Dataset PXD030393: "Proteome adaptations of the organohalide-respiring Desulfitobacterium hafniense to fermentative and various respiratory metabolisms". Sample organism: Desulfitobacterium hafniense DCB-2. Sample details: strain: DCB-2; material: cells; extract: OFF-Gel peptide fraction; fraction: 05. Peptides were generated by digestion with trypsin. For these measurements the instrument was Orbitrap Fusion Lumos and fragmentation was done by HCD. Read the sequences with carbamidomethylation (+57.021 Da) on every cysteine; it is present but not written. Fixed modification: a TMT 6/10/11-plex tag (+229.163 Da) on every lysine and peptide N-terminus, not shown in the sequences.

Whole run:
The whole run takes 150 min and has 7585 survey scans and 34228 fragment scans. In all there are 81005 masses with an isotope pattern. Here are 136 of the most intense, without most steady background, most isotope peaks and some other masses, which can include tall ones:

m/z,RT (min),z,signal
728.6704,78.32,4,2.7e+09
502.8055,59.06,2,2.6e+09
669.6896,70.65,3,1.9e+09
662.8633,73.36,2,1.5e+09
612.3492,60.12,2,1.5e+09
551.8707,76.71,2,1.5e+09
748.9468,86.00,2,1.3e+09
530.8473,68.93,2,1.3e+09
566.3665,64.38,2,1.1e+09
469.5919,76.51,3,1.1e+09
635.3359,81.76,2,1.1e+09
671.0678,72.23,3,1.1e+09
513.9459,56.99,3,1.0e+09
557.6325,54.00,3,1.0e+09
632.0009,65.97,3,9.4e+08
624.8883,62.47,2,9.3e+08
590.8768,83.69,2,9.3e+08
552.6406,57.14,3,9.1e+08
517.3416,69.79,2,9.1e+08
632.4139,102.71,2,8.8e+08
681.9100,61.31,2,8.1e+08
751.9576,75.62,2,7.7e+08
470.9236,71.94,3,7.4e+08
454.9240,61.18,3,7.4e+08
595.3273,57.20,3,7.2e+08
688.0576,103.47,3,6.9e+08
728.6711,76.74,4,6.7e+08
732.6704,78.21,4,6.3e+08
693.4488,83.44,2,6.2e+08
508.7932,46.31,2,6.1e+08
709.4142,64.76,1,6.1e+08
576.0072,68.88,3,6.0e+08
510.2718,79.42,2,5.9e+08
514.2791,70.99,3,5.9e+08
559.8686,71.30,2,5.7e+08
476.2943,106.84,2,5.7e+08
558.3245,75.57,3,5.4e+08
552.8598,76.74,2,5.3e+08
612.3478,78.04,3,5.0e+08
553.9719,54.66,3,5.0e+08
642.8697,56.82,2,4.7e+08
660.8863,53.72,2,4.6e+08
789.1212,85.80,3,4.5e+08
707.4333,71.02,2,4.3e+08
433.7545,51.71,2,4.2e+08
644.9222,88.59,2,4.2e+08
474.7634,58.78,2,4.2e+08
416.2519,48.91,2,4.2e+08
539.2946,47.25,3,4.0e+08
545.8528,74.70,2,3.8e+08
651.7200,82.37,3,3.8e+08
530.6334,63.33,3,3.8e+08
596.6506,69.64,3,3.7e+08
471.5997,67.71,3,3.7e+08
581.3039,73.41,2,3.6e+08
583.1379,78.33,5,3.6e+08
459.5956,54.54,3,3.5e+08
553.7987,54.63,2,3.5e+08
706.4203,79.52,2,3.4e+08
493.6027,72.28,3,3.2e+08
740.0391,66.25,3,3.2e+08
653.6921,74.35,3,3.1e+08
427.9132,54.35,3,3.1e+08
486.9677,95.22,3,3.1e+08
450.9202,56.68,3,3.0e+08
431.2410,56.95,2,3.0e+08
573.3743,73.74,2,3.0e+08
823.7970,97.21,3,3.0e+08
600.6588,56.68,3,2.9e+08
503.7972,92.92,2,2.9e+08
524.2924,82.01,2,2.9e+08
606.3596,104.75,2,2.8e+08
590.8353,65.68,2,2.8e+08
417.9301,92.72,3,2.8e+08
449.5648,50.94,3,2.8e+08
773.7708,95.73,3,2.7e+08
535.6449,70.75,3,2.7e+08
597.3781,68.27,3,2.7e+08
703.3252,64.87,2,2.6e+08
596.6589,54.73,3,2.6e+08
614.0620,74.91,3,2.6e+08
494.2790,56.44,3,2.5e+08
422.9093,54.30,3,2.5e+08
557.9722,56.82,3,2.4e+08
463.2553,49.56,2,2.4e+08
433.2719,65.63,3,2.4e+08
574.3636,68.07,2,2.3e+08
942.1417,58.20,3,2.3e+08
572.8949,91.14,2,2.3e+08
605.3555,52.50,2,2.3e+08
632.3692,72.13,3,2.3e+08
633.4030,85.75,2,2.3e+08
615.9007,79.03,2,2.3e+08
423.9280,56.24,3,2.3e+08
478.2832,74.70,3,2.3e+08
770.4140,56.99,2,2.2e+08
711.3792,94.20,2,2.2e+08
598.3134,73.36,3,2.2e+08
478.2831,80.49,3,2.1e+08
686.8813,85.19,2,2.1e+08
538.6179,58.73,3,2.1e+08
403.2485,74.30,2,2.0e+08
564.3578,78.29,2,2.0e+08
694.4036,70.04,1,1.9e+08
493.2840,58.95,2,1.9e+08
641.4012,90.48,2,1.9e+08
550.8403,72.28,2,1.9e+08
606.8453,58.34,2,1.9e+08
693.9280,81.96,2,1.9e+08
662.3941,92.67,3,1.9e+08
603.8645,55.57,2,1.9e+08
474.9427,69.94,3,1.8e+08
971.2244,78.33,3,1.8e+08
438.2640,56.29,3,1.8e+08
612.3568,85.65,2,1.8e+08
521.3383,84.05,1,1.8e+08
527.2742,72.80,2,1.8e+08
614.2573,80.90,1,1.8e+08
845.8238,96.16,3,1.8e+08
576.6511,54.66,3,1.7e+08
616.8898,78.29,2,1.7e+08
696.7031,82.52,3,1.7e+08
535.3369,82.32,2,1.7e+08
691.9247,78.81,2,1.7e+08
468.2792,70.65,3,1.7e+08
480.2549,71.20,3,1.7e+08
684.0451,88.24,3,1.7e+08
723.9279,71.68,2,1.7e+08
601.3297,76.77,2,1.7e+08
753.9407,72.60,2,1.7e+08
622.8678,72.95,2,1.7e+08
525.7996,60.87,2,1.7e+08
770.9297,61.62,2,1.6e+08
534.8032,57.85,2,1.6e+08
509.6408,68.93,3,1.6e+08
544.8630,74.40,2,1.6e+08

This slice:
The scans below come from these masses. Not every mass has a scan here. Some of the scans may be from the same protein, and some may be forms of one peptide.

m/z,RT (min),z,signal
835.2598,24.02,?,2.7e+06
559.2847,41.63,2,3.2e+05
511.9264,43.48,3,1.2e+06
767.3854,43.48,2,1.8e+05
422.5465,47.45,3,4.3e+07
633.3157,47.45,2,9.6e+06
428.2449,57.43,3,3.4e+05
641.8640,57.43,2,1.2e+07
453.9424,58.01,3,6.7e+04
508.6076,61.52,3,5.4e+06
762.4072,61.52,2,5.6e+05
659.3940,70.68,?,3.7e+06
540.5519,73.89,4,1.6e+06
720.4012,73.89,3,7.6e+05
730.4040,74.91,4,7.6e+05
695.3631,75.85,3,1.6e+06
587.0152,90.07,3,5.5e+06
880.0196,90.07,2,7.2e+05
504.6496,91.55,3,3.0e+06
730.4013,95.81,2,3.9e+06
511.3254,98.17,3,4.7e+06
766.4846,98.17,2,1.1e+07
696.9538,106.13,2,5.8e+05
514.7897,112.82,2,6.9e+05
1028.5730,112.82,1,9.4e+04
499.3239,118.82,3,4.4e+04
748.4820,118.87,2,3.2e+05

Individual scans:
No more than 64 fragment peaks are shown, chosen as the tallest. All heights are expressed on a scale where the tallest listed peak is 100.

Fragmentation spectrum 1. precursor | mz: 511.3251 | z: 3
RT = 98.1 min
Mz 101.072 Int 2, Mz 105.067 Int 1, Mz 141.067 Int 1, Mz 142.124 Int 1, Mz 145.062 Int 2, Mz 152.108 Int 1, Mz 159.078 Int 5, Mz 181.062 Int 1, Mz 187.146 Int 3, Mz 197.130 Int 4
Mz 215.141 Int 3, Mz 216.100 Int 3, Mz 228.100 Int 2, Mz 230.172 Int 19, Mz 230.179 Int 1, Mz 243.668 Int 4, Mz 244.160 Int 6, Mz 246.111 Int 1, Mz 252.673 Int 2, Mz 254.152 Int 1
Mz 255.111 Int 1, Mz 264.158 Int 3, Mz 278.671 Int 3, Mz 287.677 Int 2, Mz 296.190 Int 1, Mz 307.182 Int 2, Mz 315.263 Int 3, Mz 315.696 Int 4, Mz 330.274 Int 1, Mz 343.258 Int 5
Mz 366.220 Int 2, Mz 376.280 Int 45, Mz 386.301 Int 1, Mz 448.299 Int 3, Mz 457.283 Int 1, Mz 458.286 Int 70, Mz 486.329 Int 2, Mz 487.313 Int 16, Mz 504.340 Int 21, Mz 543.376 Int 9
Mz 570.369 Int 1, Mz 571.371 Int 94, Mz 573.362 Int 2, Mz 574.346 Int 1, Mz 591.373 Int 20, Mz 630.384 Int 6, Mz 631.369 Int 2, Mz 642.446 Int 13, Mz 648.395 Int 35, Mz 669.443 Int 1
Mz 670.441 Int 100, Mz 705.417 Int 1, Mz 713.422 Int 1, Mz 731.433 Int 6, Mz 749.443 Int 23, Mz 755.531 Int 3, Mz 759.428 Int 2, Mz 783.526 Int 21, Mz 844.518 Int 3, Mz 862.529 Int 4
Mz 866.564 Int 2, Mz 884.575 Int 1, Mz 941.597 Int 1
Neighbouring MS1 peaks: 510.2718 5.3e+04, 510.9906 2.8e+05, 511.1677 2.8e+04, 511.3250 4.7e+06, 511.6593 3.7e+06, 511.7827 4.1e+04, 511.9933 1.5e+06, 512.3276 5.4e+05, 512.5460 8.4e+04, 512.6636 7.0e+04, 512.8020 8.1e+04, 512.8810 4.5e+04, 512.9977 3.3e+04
Possible sequences:
  IDLVLTGSQK - 99%
Source protein: Alanine--glyoxylate transaminase (Dhaf_4850, B8G0A9)
Labelled peaks: 101.07 (immonium Q), 141.07 (internal TG-H2O), 145.06 (internal GS), 159.08 (internal TG), 187.15 (internal LT-CO), 197.13 (internal LT-H2O), 215.14 (internal LT), 216.10 (internal SQ), 228.10 (internal TGS-H2O), 230.17 (intact tag), 244.16 (y2-NH3²⁺), 246.11 (internal TGS), 252.67 (y2²⁺), 287.68 (y3-NH3²⁺), 296.19 (y3²⁺), 315.26 (a1), 315.70 (y4-H2O²⁺), 343.26 (b1), 366.22 (y5-H2O²⁺), 376.28 (y1), 458.29 (b2), 486.33 (y2-H2O), 487.31 (y2-NH3), 504.34 (y2), 543.38 (a3), 571.37 (b3), 573.36 (y3-H2O), 574.35 (y3-NH3), 591.37 (y3), 630.38 (y4-H2O), 631.37 (y4-NH3), 642.45 (a4), 648.40 (y4), 670.44 (b4), 731.43 (y5-H2O), 749.44 (y5), 755.53 (a5), 783.53 (b5), 844.52 (y6-H2O), 862.53 (y6), 866.56 (b6-H2O), 884.58 (b6), 941.60 (b7)

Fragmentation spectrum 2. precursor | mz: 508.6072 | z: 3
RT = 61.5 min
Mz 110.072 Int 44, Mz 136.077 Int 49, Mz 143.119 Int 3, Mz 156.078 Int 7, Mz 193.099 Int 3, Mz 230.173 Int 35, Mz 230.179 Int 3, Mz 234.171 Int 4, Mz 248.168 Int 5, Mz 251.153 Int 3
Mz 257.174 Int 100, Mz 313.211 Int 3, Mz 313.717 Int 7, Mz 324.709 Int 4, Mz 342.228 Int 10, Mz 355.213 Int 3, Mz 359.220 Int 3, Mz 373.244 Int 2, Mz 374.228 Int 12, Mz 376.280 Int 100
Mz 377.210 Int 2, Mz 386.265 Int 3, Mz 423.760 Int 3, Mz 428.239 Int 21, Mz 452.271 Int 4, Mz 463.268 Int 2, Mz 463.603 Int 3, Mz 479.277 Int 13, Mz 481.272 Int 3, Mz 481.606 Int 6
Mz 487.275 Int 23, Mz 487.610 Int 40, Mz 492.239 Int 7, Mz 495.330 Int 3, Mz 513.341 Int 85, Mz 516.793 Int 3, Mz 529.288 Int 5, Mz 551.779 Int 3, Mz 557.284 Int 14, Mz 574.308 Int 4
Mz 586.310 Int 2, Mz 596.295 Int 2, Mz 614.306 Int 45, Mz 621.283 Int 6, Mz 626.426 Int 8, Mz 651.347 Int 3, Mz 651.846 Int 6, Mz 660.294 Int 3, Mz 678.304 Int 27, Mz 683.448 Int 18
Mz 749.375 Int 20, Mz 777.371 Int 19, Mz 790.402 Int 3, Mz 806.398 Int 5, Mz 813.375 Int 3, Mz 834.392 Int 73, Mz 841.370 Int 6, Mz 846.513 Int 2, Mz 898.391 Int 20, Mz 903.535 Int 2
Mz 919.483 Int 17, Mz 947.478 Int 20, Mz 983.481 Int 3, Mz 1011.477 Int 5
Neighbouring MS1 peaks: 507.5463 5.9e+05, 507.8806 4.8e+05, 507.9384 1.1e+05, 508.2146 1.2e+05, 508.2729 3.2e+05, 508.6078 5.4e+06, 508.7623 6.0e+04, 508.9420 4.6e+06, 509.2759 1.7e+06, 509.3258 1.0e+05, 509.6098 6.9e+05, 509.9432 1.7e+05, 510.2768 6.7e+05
Possible sequences:
  M[Oxidation]DEGYGLHK - 99%
Source protein: Single-stranded-DNA-specific exonuclease RecJ (Dhaf_3611, B8FQU1)
Labelled peaks: 110.07 (immonium H), 136.08 (immonium Y), 230.17 (intact tag), 251.15 (internal LH), 257.17 (y2²⁺), 313.72 (y3²⁺), 342.23 (y4²⁺), 376.28 (y1), 377.21 (b1), 423.76 (y5²⁺), 428.24 (b2-CH4SO), 452.27 (y6²⁺), 487.28 (p-CH4SO³⁺), 487.61 (p-CH4SO³⁺ 13C), 492.24 (b2), 495.33 (y2-H2O), 513.34 (y2), 516.79 (y7²⁺), 557.28 (b3-CH4SO), 574.31 (y8²⁺), 614.31 (b4-CH4SO), 621.28 (b3), 626.43 (y3), 660.29 (b4-H2O), 678.30 (b4), 683.45 (y4), 777.37 (b5-CH4SO), 813.38 (a5), 834.39 (b6-CH4SO), 841.37 (b5), 846.51 (y5), 898.39 (b6), 903.54 (y6), 947.48 (b7-CH4SO), 983.48 (a7), 1011.48 (b7)

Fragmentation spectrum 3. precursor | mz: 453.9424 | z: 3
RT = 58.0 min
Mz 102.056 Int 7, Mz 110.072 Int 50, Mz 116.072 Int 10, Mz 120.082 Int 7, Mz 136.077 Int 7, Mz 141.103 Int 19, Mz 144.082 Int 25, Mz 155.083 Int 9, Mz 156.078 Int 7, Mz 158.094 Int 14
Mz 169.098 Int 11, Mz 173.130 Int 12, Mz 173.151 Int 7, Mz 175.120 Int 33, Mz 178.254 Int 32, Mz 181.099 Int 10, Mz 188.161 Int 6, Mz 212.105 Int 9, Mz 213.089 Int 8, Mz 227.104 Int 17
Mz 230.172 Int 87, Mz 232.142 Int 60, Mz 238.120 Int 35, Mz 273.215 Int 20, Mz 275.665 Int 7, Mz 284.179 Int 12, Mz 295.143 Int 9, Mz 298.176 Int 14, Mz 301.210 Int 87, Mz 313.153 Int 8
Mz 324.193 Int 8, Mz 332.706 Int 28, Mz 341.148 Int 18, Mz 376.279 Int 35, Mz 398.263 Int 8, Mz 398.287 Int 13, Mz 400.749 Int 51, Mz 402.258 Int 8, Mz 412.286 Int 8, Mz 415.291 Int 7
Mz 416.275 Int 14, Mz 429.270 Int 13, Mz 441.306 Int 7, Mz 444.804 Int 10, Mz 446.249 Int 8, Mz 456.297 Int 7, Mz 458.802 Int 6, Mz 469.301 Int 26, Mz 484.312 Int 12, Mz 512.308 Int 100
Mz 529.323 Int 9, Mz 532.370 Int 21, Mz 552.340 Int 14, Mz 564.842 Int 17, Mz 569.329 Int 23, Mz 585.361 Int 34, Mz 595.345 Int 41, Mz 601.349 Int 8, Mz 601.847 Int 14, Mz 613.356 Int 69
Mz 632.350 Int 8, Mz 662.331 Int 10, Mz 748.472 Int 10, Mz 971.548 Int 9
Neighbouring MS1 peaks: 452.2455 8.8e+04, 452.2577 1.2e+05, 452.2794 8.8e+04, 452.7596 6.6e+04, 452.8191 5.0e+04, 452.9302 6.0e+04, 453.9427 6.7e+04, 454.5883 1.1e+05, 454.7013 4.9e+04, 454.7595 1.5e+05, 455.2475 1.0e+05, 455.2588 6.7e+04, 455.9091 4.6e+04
Possible sequences:
  TDKLPDGR - 75%
Source protein: Uncharacterized protein (Dhaf_2077, B8FRX6), if the peptide is right
Labelled peaks: 158.09 (y1-NH3), 175.12 (y1), 230.17 (intact tag), 232.14 (y2), 402.26 (b3²⁺), 446.25 (b2), 458.80 (b4²⁺), 564.84 (b6²⁺)

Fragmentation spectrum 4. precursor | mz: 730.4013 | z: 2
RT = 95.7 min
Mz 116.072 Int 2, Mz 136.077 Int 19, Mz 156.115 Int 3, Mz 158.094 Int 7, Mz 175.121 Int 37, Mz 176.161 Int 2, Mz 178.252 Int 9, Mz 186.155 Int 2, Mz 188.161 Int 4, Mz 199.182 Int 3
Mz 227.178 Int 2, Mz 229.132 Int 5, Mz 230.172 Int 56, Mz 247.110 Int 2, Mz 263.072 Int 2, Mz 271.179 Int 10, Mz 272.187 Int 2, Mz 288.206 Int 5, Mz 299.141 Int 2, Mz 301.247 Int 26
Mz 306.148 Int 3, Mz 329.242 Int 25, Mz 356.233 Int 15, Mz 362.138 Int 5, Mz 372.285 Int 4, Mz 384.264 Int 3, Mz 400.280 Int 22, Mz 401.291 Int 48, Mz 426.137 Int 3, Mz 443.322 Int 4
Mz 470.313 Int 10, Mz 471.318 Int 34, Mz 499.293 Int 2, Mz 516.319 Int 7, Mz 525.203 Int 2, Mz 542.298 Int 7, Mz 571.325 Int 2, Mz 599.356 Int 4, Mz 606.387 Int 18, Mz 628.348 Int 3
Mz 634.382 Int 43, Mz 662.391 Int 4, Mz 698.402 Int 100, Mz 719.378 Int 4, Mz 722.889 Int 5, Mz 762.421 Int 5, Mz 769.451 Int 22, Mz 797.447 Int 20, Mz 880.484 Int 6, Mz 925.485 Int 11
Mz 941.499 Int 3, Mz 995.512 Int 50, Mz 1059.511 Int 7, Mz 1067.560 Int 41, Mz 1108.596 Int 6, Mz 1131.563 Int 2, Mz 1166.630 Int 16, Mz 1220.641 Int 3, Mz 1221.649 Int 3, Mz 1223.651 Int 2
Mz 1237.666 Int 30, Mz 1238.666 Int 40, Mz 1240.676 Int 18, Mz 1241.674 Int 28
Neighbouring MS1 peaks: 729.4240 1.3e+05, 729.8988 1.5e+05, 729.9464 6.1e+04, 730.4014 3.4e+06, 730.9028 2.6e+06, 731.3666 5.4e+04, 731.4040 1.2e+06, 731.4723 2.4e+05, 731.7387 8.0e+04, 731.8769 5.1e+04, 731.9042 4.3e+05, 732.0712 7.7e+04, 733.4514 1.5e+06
Possible sequences:
  VAAYYM[Oxidation]DILR - 99%
Source protein: Alanine--glyoxylate transaminase (Dhaf_4850, B8G0A9)
Labelled peaks: 136.08 (immonium Y), 158.09 (y1-NH3), 175.12 (y1), 230.17 (intact tag), 271.18 (y2-NH3), 288.21 (y2), 301.25 (a1), 306.15 (internal AAY), 329.24 (b1), 372.29 (a2), 384.26 (y3-NH3), 400.28 (b2), 401.29 (y3), 426.14 (internal YM[Oxidation]D), 443.32 (a3), 471.32 (b3), 499.29 (y4-NH3), 516.32 (y4), 599.36 (y5-CH4SO), 606.39 (a4), 634.38 (b4), 698.40 (p-CH4SO²⁺), 762.42 (y6-CH4SO), 769.45 (a5), 797.45 (b5), 880.48 (b6-CH4SO), 925.49 (y7-CH4SO), 995.51 (b7-CH4SO), 1059.51 (b7), 1067.56 (y9-CH4SO), 1108.60 (b8-CH4SO), 1131.56 (y9)

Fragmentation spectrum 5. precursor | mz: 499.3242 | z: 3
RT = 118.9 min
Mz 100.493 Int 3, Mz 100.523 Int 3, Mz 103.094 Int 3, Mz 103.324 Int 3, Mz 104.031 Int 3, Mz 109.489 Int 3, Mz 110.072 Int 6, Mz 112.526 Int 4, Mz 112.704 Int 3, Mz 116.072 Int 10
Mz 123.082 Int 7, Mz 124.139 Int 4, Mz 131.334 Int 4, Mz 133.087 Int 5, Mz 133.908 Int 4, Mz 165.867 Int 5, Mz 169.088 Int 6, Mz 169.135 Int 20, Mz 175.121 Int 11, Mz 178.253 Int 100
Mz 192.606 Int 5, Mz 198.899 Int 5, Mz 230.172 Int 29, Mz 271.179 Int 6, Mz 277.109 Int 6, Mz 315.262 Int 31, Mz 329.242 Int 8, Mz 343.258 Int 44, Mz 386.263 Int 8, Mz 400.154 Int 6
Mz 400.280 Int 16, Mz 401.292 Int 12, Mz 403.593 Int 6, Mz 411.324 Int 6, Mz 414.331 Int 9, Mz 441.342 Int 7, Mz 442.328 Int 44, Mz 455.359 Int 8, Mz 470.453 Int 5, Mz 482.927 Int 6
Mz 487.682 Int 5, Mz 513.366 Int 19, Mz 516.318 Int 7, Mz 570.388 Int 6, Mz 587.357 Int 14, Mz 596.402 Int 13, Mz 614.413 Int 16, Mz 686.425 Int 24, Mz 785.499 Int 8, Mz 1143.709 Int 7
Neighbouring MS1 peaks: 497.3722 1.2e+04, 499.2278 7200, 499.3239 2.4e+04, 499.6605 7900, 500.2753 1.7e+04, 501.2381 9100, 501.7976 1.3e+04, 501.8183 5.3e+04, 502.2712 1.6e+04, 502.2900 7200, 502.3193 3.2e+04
Possible sequences:
  LGITPVVADILR - 99%
Source protein: Single-stranded-DNA-specific exonuclease RecJ (Dhaf_3611, B8FQU1)
Labelled peaks: 175.12 (y1), 230.17 (intact tag), 271.18 (y2-NH3), 315.26 (a1), 343.26 (b1), 400.28 (b2), 401.29 (y3), 513.37 (b3), 516.32 (y4), 587.36 (y5), 596.40 (b4-H2O), 614.41 (b4), 686.43 (y6), 785.50 (y7)

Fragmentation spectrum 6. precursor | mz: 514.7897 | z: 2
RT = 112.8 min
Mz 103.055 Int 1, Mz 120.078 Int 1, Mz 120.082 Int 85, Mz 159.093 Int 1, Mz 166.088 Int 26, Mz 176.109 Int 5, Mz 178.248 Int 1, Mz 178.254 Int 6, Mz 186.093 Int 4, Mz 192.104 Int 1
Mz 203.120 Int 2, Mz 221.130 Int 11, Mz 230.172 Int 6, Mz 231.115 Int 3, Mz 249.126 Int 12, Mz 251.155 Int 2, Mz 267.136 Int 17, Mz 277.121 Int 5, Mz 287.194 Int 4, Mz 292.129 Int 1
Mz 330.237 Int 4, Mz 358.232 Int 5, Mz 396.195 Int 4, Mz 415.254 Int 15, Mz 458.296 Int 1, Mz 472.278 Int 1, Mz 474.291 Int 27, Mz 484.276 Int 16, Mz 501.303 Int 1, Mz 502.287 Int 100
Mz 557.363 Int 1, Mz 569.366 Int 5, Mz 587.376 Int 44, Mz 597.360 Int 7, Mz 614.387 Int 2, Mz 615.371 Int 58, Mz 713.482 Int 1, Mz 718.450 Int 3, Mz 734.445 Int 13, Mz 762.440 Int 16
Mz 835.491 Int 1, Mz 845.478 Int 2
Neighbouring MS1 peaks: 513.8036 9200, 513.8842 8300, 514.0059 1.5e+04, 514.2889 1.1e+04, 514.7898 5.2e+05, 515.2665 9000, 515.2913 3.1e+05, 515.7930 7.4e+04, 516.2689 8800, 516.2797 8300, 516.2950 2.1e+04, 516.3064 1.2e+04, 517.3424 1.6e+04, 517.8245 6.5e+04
Possible sequences:
  GAGSIFTF - 99%
Source protein: O-acetylhomoserine/O-acetylserine sulfhydrylase (Dhaf_1146, B8G0Z0)
Labelled peaks: 120.08 (immonium F), 166.09 (y1), 230.17 (intact tag), 249.13 (y2-H2O), 267.14 (y2), 287.19 (b1), 330.24 (a2), 358.23 (b2), 396.20 (y3-H2O), 415.25 (b3), 474.29 (a4), 484.28 (b4-H2O), 502.29 (b4), 587.38 (a5), 597.36 (b5-H2O), 615.37 (b5), 734.45 (a6), 762.44 (b6), 845.48 (b7-H2O)

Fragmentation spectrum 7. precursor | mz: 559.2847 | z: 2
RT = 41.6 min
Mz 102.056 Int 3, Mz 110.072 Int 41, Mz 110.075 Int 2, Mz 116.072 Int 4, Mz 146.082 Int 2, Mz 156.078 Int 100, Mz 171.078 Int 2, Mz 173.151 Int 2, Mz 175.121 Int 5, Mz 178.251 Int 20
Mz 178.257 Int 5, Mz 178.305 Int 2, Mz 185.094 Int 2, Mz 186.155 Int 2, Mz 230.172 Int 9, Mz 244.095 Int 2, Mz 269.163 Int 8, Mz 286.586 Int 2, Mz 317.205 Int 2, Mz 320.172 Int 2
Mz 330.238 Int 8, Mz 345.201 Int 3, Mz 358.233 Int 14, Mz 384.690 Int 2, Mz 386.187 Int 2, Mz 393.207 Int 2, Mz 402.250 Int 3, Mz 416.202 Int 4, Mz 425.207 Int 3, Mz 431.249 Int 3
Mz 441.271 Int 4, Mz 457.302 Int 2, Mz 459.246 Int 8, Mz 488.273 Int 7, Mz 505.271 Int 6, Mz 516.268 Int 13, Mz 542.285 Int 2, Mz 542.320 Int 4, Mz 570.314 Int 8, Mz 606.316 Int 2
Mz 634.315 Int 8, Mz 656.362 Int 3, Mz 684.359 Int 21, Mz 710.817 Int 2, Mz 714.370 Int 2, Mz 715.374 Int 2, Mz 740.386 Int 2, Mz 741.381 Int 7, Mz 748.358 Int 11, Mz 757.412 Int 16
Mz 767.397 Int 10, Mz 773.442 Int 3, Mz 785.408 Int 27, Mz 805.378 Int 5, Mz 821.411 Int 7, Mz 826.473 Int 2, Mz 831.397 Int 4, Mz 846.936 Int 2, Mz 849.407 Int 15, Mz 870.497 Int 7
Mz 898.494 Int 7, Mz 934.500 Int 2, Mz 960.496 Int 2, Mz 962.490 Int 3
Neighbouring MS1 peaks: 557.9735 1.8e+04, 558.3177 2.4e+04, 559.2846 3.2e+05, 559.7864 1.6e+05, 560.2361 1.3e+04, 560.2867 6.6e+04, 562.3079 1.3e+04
Possible sequences:
  QM[Oxidation]ENTIH - 99%
Source protein: Single-stranded-DNA-specific exonuclease RecJ (Dhaf_3611, B8FQU1)
Labelled peaks: 102.06 (immonium E), 110.07 (immonium H), 156.08 (y1), 230.17 (intact tag), 244.10 (internal EN), 269.16 (y2), 330.24 (a1), 358.23 (b1), 441.27 (b2-CH4SO), 505.27 (b2), 570.31 (b3-CH4SO), 606.32 (a3), 634.32 (b3), 684.36 (b4-CH4SO), 748.36 (b4), 785.41 (b5-CH4SO), 821.41 (a5), 831.40 (b5-H2O), 849.41 (b5), 898.49 (b6-CH4SO), 934.50 (a6), 962.49 (b6)

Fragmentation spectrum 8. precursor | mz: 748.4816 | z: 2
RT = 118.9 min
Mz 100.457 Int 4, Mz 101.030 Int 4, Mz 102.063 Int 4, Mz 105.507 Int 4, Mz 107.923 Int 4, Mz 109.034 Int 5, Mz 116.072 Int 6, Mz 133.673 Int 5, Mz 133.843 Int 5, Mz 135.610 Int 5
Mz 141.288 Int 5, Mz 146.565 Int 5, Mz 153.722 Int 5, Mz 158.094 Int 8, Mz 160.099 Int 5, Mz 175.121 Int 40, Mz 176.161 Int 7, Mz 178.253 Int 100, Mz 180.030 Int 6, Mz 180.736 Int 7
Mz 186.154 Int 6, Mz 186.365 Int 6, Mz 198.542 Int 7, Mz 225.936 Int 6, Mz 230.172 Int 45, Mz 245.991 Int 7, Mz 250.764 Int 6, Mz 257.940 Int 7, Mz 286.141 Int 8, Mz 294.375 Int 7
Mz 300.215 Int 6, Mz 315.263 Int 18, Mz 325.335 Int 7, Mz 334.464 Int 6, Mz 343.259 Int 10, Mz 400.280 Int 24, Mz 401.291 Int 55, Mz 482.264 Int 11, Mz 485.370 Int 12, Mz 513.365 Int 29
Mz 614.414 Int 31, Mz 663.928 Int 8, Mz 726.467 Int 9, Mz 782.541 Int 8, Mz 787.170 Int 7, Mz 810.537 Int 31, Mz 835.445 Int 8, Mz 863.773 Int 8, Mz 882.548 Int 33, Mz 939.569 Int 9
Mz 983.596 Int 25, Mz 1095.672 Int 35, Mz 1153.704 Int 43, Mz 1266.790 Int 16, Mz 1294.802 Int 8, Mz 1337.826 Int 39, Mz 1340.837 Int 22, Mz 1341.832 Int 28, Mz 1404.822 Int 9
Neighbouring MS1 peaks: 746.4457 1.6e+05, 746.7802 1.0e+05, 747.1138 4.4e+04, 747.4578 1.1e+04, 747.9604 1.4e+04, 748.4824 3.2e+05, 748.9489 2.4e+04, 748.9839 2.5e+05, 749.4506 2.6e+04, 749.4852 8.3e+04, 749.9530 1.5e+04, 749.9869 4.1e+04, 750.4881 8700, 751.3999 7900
The same neutral mass as scan 5, at another charge and at about the same time. Recurring here: scan 5's b1, b2, b3, b4, y1 and y3.
Possible sequences:
  LGITPVVADILR - 99%
Source protein: Single-stranded-DNA-specific exonuclease RecJ (Dhaf_3611, B8FQU1)
Labelled peaks: 158.09 (y1-NH3), 175.12 (y1), 230.17 (intact tag), 286.14 (internal VAD), 315.26 (a1), 343.26 (b1), 400.28 (b2), 401.29 (y3), 482.26 (internal PVVAD), 485.37 (a3), 513.37 (b3), 614.41 (b4), 782.54 (a6), 810.54 (b6), 882.55 (y8), 983.60 (y9), 1095.67 (b9), 1153.70 (y11)

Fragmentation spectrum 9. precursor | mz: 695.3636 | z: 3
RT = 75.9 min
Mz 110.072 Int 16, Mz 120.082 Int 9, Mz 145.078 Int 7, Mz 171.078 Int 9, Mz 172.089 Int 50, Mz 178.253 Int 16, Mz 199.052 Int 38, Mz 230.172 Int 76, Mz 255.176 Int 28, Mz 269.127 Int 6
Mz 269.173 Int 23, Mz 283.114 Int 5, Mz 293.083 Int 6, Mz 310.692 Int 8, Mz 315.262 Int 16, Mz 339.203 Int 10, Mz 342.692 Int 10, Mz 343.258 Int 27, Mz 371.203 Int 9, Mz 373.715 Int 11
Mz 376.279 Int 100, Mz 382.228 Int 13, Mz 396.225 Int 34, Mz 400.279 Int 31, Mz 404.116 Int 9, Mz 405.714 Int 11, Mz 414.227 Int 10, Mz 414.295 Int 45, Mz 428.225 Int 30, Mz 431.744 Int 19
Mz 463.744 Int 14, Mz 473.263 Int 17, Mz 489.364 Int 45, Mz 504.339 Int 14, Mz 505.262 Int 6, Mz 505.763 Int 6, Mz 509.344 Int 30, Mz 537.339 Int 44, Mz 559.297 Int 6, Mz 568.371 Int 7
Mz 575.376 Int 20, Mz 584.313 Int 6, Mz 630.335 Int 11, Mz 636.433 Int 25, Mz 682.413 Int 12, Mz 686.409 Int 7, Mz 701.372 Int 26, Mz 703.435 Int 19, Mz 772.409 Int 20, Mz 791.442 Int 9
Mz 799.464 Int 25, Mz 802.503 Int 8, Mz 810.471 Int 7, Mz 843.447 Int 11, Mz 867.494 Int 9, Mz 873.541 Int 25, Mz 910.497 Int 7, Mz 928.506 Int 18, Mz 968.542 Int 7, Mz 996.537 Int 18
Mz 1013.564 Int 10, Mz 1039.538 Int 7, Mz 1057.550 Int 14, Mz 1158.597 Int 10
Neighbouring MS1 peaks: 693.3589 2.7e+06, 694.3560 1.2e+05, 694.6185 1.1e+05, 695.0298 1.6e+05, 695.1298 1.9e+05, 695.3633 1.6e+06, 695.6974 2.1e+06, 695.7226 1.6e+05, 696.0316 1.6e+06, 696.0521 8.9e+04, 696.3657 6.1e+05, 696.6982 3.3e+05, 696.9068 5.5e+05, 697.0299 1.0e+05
Possible sequences:
  IGHM[Oxidation]GNATEEM[Dioxidation]FIK - 90%
Source protein: Alanine--glyoxylate transaminase (Dhaf_4850, B8G0A9)
Labelled peaks: 110.07 (immonium H), 120.08 (immonium F), 230.17 (intact tag), 269.17 (b3²⁺), 293.08 (internal EM[Dioxidation]), 315.26 (a1), 342.69 (b4²⁺), 343.26 (b1), 371.20 (b5²⁺), 376.28 (y1), 400.28 (b2), 428.23 (b6²⁺), 463.74 (b7²⁺), 489.36 (y2), 505.26 (b8-H2O²⁺), 505.76 (b8-H2O²⁺ 13C), 509.34 (a3), 537.34 (b3), 636.43 (y3), 791.44 (b6-CH4SO), 799.46 (y4), 910.50 (y5-H2O), 928.51 (y5), 1039.54 (y6-H2O), 1057.55 (y6), 1158.60 (y7)

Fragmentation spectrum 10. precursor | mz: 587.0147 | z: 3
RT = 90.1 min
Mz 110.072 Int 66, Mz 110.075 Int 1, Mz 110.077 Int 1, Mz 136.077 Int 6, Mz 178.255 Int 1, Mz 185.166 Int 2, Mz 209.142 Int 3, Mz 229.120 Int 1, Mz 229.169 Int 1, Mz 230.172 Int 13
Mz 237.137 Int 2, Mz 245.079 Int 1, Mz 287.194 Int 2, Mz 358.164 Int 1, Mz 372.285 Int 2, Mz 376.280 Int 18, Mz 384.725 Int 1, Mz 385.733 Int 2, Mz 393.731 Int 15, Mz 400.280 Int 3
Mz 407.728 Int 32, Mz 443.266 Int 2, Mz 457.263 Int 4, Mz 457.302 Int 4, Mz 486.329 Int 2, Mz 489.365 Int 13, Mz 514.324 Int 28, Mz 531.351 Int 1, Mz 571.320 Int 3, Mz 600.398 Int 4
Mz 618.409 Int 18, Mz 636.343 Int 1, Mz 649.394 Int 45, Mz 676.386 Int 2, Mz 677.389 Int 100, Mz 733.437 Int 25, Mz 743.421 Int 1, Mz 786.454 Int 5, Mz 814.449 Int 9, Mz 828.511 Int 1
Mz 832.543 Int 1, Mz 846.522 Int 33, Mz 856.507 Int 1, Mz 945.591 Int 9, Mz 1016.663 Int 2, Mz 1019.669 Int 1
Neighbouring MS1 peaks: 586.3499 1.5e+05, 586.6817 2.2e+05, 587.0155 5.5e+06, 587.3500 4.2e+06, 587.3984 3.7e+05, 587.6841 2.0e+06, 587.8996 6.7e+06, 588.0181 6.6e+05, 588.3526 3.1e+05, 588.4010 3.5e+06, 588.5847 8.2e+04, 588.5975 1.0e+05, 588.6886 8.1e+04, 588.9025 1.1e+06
Possible sequences:
  GIGGYHVLDELK - 99%
Source protein: Single-stranded-DNA-specific exonuclease RecJ (Dhaf_3611, B8FQU1)
Labelled peaks: 110.07 (immonium H), 136.08 (immonium Y), 209.14 (internal HV-CO), 229.12 (internal LD), 230.17 (intact tag), 237.14 (internal HV), 245.08 (internal DE), 287.19 (b1), 358.16 (internal LDE), 372.29 (a2), 376.28 (y1), 400.28 (b2), 407.73 (b6²⁺), 457.26 (b7²⁺), 457.30 (b3), 486.33 (a4), 489.37 (y2), 514.32 (b4), 571.32 (b9²⁺), 600.40 (y3-H2O), 618.41 (y3), 649.39 (a5), 677.39 (b5), 733.44 (y4), 786.45 (a6), 814.45 (b6), 828.51 (y5-H2O), 846.52 (y5), 945.59 (y6)

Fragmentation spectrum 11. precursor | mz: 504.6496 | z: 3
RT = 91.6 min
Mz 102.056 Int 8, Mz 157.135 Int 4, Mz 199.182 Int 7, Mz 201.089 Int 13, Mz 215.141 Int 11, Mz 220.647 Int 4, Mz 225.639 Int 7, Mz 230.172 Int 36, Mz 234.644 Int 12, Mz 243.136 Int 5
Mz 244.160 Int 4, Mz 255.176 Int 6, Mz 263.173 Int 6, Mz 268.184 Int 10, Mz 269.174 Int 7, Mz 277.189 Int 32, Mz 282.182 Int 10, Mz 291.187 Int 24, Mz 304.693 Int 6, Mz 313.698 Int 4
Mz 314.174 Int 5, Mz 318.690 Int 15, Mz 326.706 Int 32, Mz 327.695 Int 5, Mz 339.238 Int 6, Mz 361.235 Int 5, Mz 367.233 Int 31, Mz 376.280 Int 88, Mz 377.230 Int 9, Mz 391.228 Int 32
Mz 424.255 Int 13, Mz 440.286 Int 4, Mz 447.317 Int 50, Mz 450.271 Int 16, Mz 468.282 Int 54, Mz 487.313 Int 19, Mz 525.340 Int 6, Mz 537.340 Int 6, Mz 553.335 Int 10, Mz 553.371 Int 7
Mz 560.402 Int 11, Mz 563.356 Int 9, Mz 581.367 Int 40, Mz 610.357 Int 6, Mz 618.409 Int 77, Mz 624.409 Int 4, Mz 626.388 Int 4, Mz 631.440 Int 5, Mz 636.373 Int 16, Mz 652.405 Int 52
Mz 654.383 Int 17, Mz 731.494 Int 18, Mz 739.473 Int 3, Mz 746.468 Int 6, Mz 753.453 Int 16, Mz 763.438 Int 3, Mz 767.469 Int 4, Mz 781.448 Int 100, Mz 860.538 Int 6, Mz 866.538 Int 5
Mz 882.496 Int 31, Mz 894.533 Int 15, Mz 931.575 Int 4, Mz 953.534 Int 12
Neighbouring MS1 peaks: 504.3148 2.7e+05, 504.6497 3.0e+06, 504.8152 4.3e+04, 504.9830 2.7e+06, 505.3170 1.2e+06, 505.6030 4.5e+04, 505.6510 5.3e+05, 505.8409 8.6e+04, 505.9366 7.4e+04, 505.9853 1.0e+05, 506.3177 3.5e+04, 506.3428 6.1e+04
Possible sequences:
  HTLAELLEK - 99%
Source protein: Uncharacterized protein (Dhaf_2077, B8FRX6)
Labelled peaks: 102.06 (immonium E), 201.09 (internal AE), 215.14 (internal TL), 225.64 (b2-H2O²⁺), 230.17 (intact tag), 234.64 (b2²⁺), 243.14 (internal EL), 244.16 (y2-H2O²⁺), 282.18 (b3-H2O²⁺), 291.19 (b3²⁺), 314.17 (internal LAE), 326.71 (b4²⁺), 339.24 (a1), 367.23 (b1), 376.28 (y1), 391.23 (b5²⁺), 440.29 (a2), 450.27 (b2-H2O), 468.28 (b2), 487.31 (y2-H2O), 553.37 (a3), 563.36 (b3-H2O), 581.37 (b3), 618.41 (y3), 624.41 (a4), 652.41 (b4), 731.49 (y4), 753.45 (a5), 763.44 (b5-H2O), 781.45 (b5), 860.54 (y5), 866.54 (a6), 894.53 (b6), 931.58 (y6)

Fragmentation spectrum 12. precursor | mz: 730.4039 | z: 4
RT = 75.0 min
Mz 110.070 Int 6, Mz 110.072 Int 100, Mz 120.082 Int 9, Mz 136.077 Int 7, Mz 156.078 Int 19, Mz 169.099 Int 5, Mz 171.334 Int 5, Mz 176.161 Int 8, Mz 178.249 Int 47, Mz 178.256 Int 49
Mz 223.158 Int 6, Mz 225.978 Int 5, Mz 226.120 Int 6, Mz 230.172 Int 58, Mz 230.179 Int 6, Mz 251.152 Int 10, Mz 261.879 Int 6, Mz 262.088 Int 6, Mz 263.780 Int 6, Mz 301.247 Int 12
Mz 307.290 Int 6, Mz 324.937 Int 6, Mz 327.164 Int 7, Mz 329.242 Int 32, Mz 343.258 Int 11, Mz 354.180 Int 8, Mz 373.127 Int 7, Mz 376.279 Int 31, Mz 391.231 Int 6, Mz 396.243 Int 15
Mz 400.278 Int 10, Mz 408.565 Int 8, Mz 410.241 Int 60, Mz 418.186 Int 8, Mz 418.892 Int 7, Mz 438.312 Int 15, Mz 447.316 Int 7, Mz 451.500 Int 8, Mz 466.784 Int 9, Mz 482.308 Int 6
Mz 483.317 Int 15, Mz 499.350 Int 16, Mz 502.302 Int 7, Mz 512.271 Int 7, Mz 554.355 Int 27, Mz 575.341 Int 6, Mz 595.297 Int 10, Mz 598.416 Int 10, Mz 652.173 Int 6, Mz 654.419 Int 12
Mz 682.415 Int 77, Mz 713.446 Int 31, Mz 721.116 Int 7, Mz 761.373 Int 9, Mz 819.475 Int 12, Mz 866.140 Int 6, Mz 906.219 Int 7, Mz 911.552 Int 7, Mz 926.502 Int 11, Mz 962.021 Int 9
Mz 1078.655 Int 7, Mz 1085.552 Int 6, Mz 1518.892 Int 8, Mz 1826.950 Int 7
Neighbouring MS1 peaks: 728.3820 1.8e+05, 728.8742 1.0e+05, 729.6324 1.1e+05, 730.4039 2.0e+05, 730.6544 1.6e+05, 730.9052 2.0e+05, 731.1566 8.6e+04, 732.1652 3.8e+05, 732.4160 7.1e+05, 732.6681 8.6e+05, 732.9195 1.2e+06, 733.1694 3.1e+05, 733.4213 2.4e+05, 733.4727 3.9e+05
Possible sequences: not identified

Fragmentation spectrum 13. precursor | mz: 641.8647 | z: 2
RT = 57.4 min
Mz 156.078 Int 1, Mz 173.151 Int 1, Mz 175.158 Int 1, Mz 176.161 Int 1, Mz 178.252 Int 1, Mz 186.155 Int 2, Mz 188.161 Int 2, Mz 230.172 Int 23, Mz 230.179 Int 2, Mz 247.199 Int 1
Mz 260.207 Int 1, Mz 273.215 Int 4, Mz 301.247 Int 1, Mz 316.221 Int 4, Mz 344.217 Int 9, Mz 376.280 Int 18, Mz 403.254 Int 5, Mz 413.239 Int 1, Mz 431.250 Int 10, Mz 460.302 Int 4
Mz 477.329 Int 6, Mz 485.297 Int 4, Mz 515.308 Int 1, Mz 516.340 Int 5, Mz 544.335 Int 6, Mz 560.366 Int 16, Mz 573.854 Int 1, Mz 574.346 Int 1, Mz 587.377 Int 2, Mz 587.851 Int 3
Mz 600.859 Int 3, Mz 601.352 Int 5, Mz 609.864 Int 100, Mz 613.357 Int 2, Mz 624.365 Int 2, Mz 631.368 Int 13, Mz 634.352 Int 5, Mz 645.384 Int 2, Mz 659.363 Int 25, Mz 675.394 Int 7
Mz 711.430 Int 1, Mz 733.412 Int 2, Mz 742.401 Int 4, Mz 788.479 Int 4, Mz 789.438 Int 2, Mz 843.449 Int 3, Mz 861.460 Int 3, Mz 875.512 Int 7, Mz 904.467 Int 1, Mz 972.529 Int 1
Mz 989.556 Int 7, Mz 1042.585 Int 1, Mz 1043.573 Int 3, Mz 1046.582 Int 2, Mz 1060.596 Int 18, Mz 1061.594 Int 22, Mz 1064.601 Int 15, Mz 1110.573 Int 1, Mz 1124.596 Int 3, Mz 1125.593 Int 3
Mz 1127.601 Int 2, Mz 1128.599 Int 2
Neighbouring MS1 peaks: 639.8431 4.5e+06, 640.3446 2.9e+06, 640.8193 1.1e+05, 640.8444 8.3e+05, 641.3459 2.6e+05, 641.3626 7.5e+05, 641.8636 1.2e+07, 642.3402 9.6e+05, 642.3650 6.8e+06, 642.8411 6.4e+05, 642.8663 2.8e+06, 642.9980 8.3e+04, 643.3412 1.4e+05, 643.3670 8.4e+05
Possible sequences:
  NSLDM[Oxidation]TK - 99%
Source protein: Alanine--glyoxylate transaminase (Dhaf_4850, B8G0A9)
Labelled peaks: 230.17 (intact tag), 316.22 (a1), 344.22 (b1), 376.28 (y1), 403.25 (a2), 413.24 (b2-H2O), 431.25 (b2), 460.30 (y2-NH3), 477.33 (y2), 516.34 (a3), 544.34 (b3), 560.37 (y3-CH4SO), 609.86 (p-CH4SO²⁺), 624.37 (y3), 631.37 (a4), 659.36 (b4), 675.39 (y4-CH4SO), 742.40 (b5-CH4SO), 788.48 (y5-CH4SO), 843.45 (b6-CH4SO), 875.51 (y6-CH4SO)

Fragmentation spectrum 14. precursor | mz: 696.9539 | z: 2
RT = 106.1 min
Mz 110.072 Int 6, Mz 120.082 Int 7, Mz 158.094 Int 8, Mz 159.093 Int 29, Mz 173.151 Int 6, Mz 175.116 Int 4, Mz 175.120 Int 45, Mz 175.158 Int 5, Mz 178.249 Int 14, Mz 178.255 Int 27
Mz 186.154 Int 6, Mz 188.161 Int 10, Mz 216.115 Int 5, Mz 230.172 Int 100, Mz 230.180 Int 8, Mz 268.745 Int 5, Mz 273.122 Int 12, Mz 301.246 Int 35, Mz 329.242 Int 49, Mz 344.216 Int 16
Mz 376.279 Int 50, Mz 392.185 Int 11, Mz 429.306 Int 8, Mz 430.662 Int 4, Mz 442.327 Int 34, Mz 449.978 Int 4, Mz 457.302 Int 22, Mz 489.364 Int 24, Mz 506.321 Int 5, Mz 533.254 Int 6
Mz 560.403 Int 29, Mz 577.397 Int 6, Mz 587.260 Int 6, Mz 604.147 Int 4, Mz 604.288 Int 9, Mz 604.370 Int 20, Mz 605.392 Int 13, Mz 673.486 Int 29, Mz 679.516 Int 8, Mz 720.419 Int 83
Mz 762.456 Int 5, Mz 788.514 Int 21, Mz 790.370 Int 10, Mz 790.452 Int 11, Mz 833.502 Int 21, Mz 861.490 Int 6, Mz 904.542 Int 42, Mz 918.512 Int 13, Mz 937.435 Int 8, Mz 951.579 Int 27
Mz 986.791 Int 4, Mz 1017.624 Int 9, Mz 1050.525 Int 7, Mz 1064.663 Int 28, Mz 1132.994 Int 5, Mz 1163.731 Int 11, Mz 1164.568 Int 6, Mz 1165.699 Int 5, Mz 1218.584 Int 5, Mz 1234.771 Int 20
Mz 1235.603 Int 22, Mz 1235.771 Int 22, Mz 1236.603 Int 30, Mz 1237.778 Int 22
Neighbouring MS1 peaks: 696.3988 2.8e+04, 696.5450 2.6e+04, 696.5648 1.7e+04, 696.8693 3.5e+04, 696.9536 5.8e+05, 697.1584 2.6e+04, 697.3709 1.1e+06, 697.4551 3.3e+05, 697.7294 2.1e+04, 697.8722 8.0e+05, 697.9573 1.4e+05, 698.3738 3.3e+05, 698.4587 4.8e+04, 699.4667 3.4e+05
Possible sequences:
  VLYDLAIK - 99%
Source protein: Single-stranded-DNA-specific exonuclease RecJ (Dhaf_3611, B8FQU1)
Labelled peaks: 230.17 (intact tag), 301.25 (a1), 329.24 (b1), 376.28 (y1), 392.19 (internal LYD), 442.33 (b2), 489.36 (y2), 560.40 (y3), 577.40 (a3), 605.39 (b3), 673.49 (y4), 720.42 (b4), 788.51 (y5), 833.50 (b5), 904.54 (b6), 951.58 (y6), 1017.62 (b7), 1064.66 (y7)

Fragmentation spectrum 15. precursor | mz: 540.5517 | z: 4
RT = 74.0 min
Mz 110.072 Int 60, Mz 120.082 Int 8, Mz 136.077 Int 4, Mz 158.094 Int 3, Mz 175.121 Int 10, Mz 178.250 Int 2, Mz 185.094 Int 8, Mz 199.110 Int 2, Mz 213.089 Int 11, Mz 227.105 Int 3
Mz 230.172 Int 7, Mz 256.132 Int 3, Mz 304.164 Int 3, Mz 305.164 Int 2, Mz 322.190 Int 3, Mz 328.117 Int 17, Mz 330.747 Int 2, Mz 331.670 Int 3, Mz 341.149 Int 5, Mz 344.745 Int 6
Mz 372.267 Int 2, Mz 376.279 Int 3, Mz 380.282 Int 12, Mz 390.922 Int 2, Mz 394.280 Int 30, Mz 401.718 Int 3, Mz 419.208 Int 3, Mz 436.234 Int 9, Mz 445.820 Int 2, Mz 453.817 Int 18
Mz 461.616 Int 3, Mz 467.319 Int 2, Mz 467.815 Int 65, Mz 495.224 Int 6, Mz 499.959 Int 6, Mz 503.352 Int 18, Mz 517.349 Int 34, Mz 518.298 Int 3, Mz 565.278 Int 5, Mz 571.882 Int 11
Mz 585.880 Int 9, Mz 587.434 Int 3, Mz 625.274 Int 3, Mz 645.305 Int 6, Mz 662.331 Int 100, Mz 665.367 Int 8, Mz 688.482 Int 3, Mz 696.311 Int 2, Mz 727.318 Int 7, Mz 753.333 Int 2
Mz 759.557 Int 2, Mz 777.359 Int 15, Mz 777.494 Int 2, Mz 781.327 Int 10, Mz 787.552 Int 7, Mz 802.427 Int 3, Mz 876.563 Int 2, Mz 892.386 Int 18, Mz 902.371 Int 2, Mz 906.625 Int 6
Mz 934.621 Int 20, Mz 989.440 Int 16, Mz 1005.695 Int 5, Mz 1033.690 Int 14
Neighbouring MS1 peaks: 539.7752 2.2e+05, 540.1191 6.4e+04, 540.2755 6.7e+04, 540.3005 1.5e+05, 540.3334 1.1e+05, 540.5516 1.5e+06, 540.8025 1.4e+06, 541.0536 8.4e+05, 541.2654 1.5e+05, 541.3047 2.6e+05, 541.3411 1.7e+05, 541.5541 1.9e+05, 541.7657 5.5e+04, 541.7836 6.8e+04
Possible sequences:
  KTVFVHPDDPENFR - 99%
Source protein: O-acetylhomoserine/O-acetylserine sulfhydrylase (Dhaf_1146, B8G0Z0)
Labelled peaks: 110.07 (immonium H), 120.08 (immonium F), 158.09 (y1-NH3), 175.12 (y1), 185.09 (internal PD-CO), 199.11 (internal PE-CO), 213.09 (internal PD), 227.11 (internal PE), 230.17 (intact tag), 305.16 (y2-NH3), 322.19 (y2), 328.12 (internal PDD), 331.67 (y5²⁺), 341.15 (internal PEN), 344.75 (b2²⁺), 390.92 (b6³⁺), 394.28 (b3²⁺), 419.21 (y3-NH3), 436.23 (y3), 461.62 (b8³⁺), 467.82 (b4²⁺), 495.22 (y8²⁺), 499.96 (b9³⁺), 517.35 (b5²⁺), 565.28 (y4), 585.88 (b6²⁺), 587.43 (b1), 645.31 (y5-NH3), 662.33 (y5), 688.48 (b2), 759.56 (a3), 777.36 (y6), 787.55 (b3), 892.39 (y7), 906.63 (a4), 934.62 (b4), 989.44 (y8), 1005.70 (a5), 1033.69 (b5)

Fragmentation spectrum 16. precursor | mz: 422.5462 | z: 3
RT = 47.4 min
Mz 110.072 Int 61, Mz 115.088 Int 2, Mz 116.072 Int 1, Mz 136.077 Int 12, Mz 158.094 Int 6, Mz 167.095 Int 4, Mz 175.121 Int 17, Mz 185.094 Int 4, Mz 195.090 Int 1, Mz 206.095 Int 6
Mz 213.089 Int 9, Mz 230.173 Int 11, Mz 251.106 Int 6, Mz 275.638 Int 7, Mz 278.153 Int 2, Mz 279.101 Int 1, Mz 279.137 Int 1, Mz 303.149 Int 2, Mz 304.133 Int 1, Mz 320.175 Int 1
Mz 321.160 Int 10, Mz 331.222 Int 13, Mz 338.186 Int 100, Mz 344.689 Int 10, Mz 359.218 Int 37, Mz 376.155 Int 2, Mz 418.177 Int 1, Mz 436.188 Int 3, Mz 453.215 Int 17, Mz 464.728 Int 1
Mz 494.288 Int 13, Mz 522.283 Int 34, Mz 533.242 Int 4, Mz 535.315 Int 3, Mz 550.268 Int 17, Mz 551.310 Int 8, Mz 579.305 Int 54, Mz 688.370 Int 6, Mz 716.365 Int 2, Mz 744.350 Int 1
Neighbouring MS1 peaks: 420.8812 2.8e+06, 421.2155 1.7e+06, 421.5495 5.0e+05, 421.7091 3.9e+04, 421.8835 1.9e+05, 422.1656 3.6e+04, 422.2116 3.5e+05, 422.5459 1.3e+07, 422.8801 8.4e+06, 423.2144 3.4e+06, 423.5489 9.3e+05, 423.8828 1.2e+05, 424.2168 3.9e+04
Possible sequences:
  EYGHPDYR - 99%
Source protein: Alanine--glyoxylate transaminase (Dhaf_4850, B8G0A9)
Labelled peaks: 110.07 (immonium H), 136.08 (immonium Y), 158.09 (y1-NH3), 167.10 (internal GH-CO), 175.12 (y1), 185.09 (internal PD-CO), 195.09 (internal GH), 213.09 (internal PD), 230.17 (intact tag), 251.11 (internal DY-CO), 275.64 (y4²⁺), 279.10 (internal DY), 320.18 (y2-H2O), 321.16 (y2-NH3), 331.22 (a1), 338.19 (y2), 359.22 (b1), 376.16 (internal PDY), 436.19 (y3-NH3), 453.22 (y3), 464.73 (b6²⁺), 494.29 (a2), 522.28 (b2), 533.24 (y4-NH3), 550.27 (y4), 551.31 (a3), 579.31 (b3), 688.37 (a4), 716.37 (b4), 744.35 (y6)

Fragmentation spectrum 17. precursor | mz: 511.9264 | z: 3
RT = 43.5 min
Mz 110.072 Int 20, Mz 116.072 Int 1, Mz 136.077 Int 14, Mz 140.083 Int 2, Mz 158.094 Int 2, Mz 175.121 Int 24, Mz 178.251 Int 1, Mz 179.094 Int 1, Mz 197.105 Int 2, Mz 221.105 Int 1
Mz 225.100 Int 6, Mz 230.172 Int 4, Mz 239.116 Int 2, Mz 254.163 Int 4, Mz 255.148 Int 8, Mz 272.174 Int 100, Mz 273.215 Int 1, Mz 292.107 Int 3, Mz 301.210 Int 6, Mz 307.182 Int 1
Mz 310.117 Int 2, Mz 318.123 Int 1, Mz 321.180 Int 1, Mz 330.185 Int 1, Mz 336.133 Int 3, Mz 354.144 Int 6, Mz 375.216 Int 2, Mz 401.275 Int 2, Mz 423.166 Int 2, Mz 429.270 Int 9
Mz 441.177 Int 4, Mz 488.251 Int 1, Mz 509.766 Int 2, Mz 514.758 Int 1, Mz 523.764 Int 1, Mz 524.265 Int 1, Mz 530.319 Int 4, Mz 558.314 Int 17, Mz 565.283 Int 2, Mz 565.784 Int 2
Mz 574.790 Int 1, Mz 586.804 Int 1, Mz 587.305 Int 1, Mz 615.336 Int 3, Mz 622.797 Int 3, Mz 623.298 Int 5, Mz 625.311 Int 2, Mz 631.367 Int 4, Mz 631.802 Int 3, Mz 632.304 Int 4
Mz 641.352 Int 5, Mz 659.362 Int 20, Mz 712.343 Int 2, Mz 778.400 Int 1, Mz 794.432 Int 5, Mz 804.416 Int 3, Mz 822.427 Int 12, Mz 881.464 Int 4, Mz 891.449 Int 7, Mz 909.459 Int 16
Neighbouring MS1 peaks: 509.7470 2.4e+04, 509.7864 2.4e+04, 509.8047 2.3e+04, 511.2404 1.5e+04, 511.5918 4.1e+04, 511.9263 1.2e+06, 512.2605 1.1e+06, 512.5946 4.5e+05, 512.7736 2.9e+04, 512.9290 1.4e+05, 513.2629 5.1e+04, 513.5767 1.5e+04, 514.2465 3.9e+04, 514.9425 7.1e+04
Possible sequences:
  AQETYSHTDPR - 99%
Source protein: Alanine--glyoxylate transaminase (Dhaf_4850, B8G0A9)
Labelled peaks: 110.07 (immonium H), 136.08 (immonium Y), 158.09 (y1-NH3), 175.12 (y1), 197.11 (internal SH-CO), 221.11 (internal HT-H2O), 225.10 (internal SH), 230.17 (intact tag), 239.12 (internal HT), 254.16 (y2-H2O), 255.15 (y2-NH3), 272.17 (y2), 273.22 (a1), 301.21 (b1), 336.13 (internal HTD-H2O), 354.14 (internal HTD), 401.28 (a2), 429.27 (b2), 441.18 (internal SHTD), 488.25 (y4), 514.76 (b7-H2O²⁺), 523.76 (b7²⁺), 524.27 (b7²⁺ 13C), 530.32 (a3), 558.31 (b3), 565.28 (b8-H2O²⁺), 565.78 (b8-H2O²⁺ 13C), 622.80 (b9-H2O²⁺), 625.31 (y5), 631.37 (a4), 631.80 (b9²⁺), 632.30 (b9²⁺ 13C), 641.35 (b4-H2O), 659.36 (b4), 712.34 (y6), 794.43 (a5), 804.42 (b5-H2O), 822.43 (b5), 881.46 (a6), 891.45 (b6-H2O), 909.46 (b6)

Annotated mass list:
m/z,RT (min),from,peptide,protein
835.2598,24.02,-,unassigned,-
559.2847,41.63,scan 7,QM[Oxidation]ENTIH,Single-stranded-DNA-specific exonuclease RecJ (B8FQU1)
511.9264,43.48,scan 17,AQETYSHTDPR,Alanine--glyoxylate transaminase (B8G0A9)
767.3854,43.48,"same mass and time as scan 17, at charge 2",AQETYSHTDPR,Alanine--glyoxylate transaminase (B8G0A9)
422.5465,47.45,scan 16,EYGHPDYR,Alanine--glyoxylate transaminase (B8G0A9)
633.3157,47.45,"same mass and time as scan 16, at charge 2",EYGHPDYR,Alanine--glyoxylate transaminase (B8G0A9)
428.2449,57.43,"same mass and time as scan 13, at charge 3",NSLDM[Oxidation]TK,Alanine--glyoxylate transaminase (B8G0A9)
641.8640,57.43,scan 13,NSLDM[Oxidation]TK,Alanine--glyoxylate transaminase (B8G0A9)
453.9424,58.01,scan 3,TDKLPDGR (uncertain),"Uncharacterized protein (B8FRX6), if the peptide is right"
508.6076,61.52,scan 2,M[Oxidation]DEGYGLHK,Single-stranded-DNA-specific exonuclease RecJ (B8FQU1)
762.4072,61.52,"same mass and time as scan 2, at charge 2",M[Oxidation]DEGYGLHK,Single-stranded-DNA-specific exonuclease RecJ (B8FQU1)
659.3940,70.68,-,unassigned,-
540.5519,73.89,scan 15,KTVFVHPDDPENFR,O-acetylhomoserine/O-acetylserine sulfhydrylase (B8G0Z0)
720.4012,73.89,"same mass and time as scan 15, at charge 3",KTVFVHPDDPENFR,O-acetylhomoserine/O-acetylserine sulfhydrylase (B8G0Z0)
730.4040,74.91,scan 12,unassigned,-
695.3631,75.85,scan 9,IGHM[Oxidation]GNATEEM[Dioxidation]FIK,Alanine--glyoxylate transaminase (B8G0A9)
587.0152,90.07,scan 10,GIGGYHVLDELK,Single-stranded-DNA-specific exonuclease RecJ (B8FQU1)
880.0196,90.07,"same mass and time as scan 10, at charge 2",GIGGYHVLDELK,Single-stranded-DNA-specific exonuclease RecJ (B8FQU1)
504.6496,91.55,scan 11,HTLAELLEK,Uncharacterized protein (B8FRX6)
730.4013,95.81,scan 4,VAAYYM[Oxidation]DILR,Alanine--glyoxylate transaminase (B8G0A9)
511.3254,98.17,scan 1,IDLVLTGSQK,Alanine--glyoxylate transaminase (B8G0A9)
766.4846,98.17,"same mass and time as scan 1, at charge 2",IDLVLTGSQK,Alanine--glyoxylate transaminase (B8G0A9)
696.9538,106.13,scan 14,VLYDLAIK,Single-stranded-DNA-specific exonuclease RecJ (B8FQU1)
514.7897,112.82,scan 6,GAGSIFTF,O-acetylhomoserine/O-acetylserine sulfhydrylase (B8G0Z0)
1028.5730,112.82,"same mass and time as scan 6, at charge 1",GAGSIFTF,O-acetylhomoserine/O-acetylserine sulfhydrylase (B8G0Z0)
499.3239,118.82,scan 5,LGITPVVADILR,Single-stranded-DNA-specific exonuclease RecJ (B8FQU1)
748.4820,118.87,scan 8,LGITPVVADILR,Single-stranded-DNA-specific exonuclease RecJ (B8FQU1)

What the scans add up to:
- Scans 1, 4, 9, 13, 16 and 17: 6 peptides of Alanine--glyoxylate transaminase (Dhaf_4850, B8G0A9). These scans cover residues 24-34, 41-47, 179-196, 223-232 and 342-355 of its 390 residues.
- Scans 2, 5, 7, 8, 10 and 14: 5 peptides of Single-stranded-DNA-specific exonuclease RecJ (Dhaf_3611, B8FQU1). These scans cover residues 26-37, 120-128, 257-263, 398-409 and 704-711 of its 801 residues.
- Scans 6 and 15: 2 peptides of O-acetylhomoserine/O-acetylserine sulfhydrylase (Dhaf_1146, B8G0Z0). These scans cover residues 129-142 and 339-346 of its 429 residues.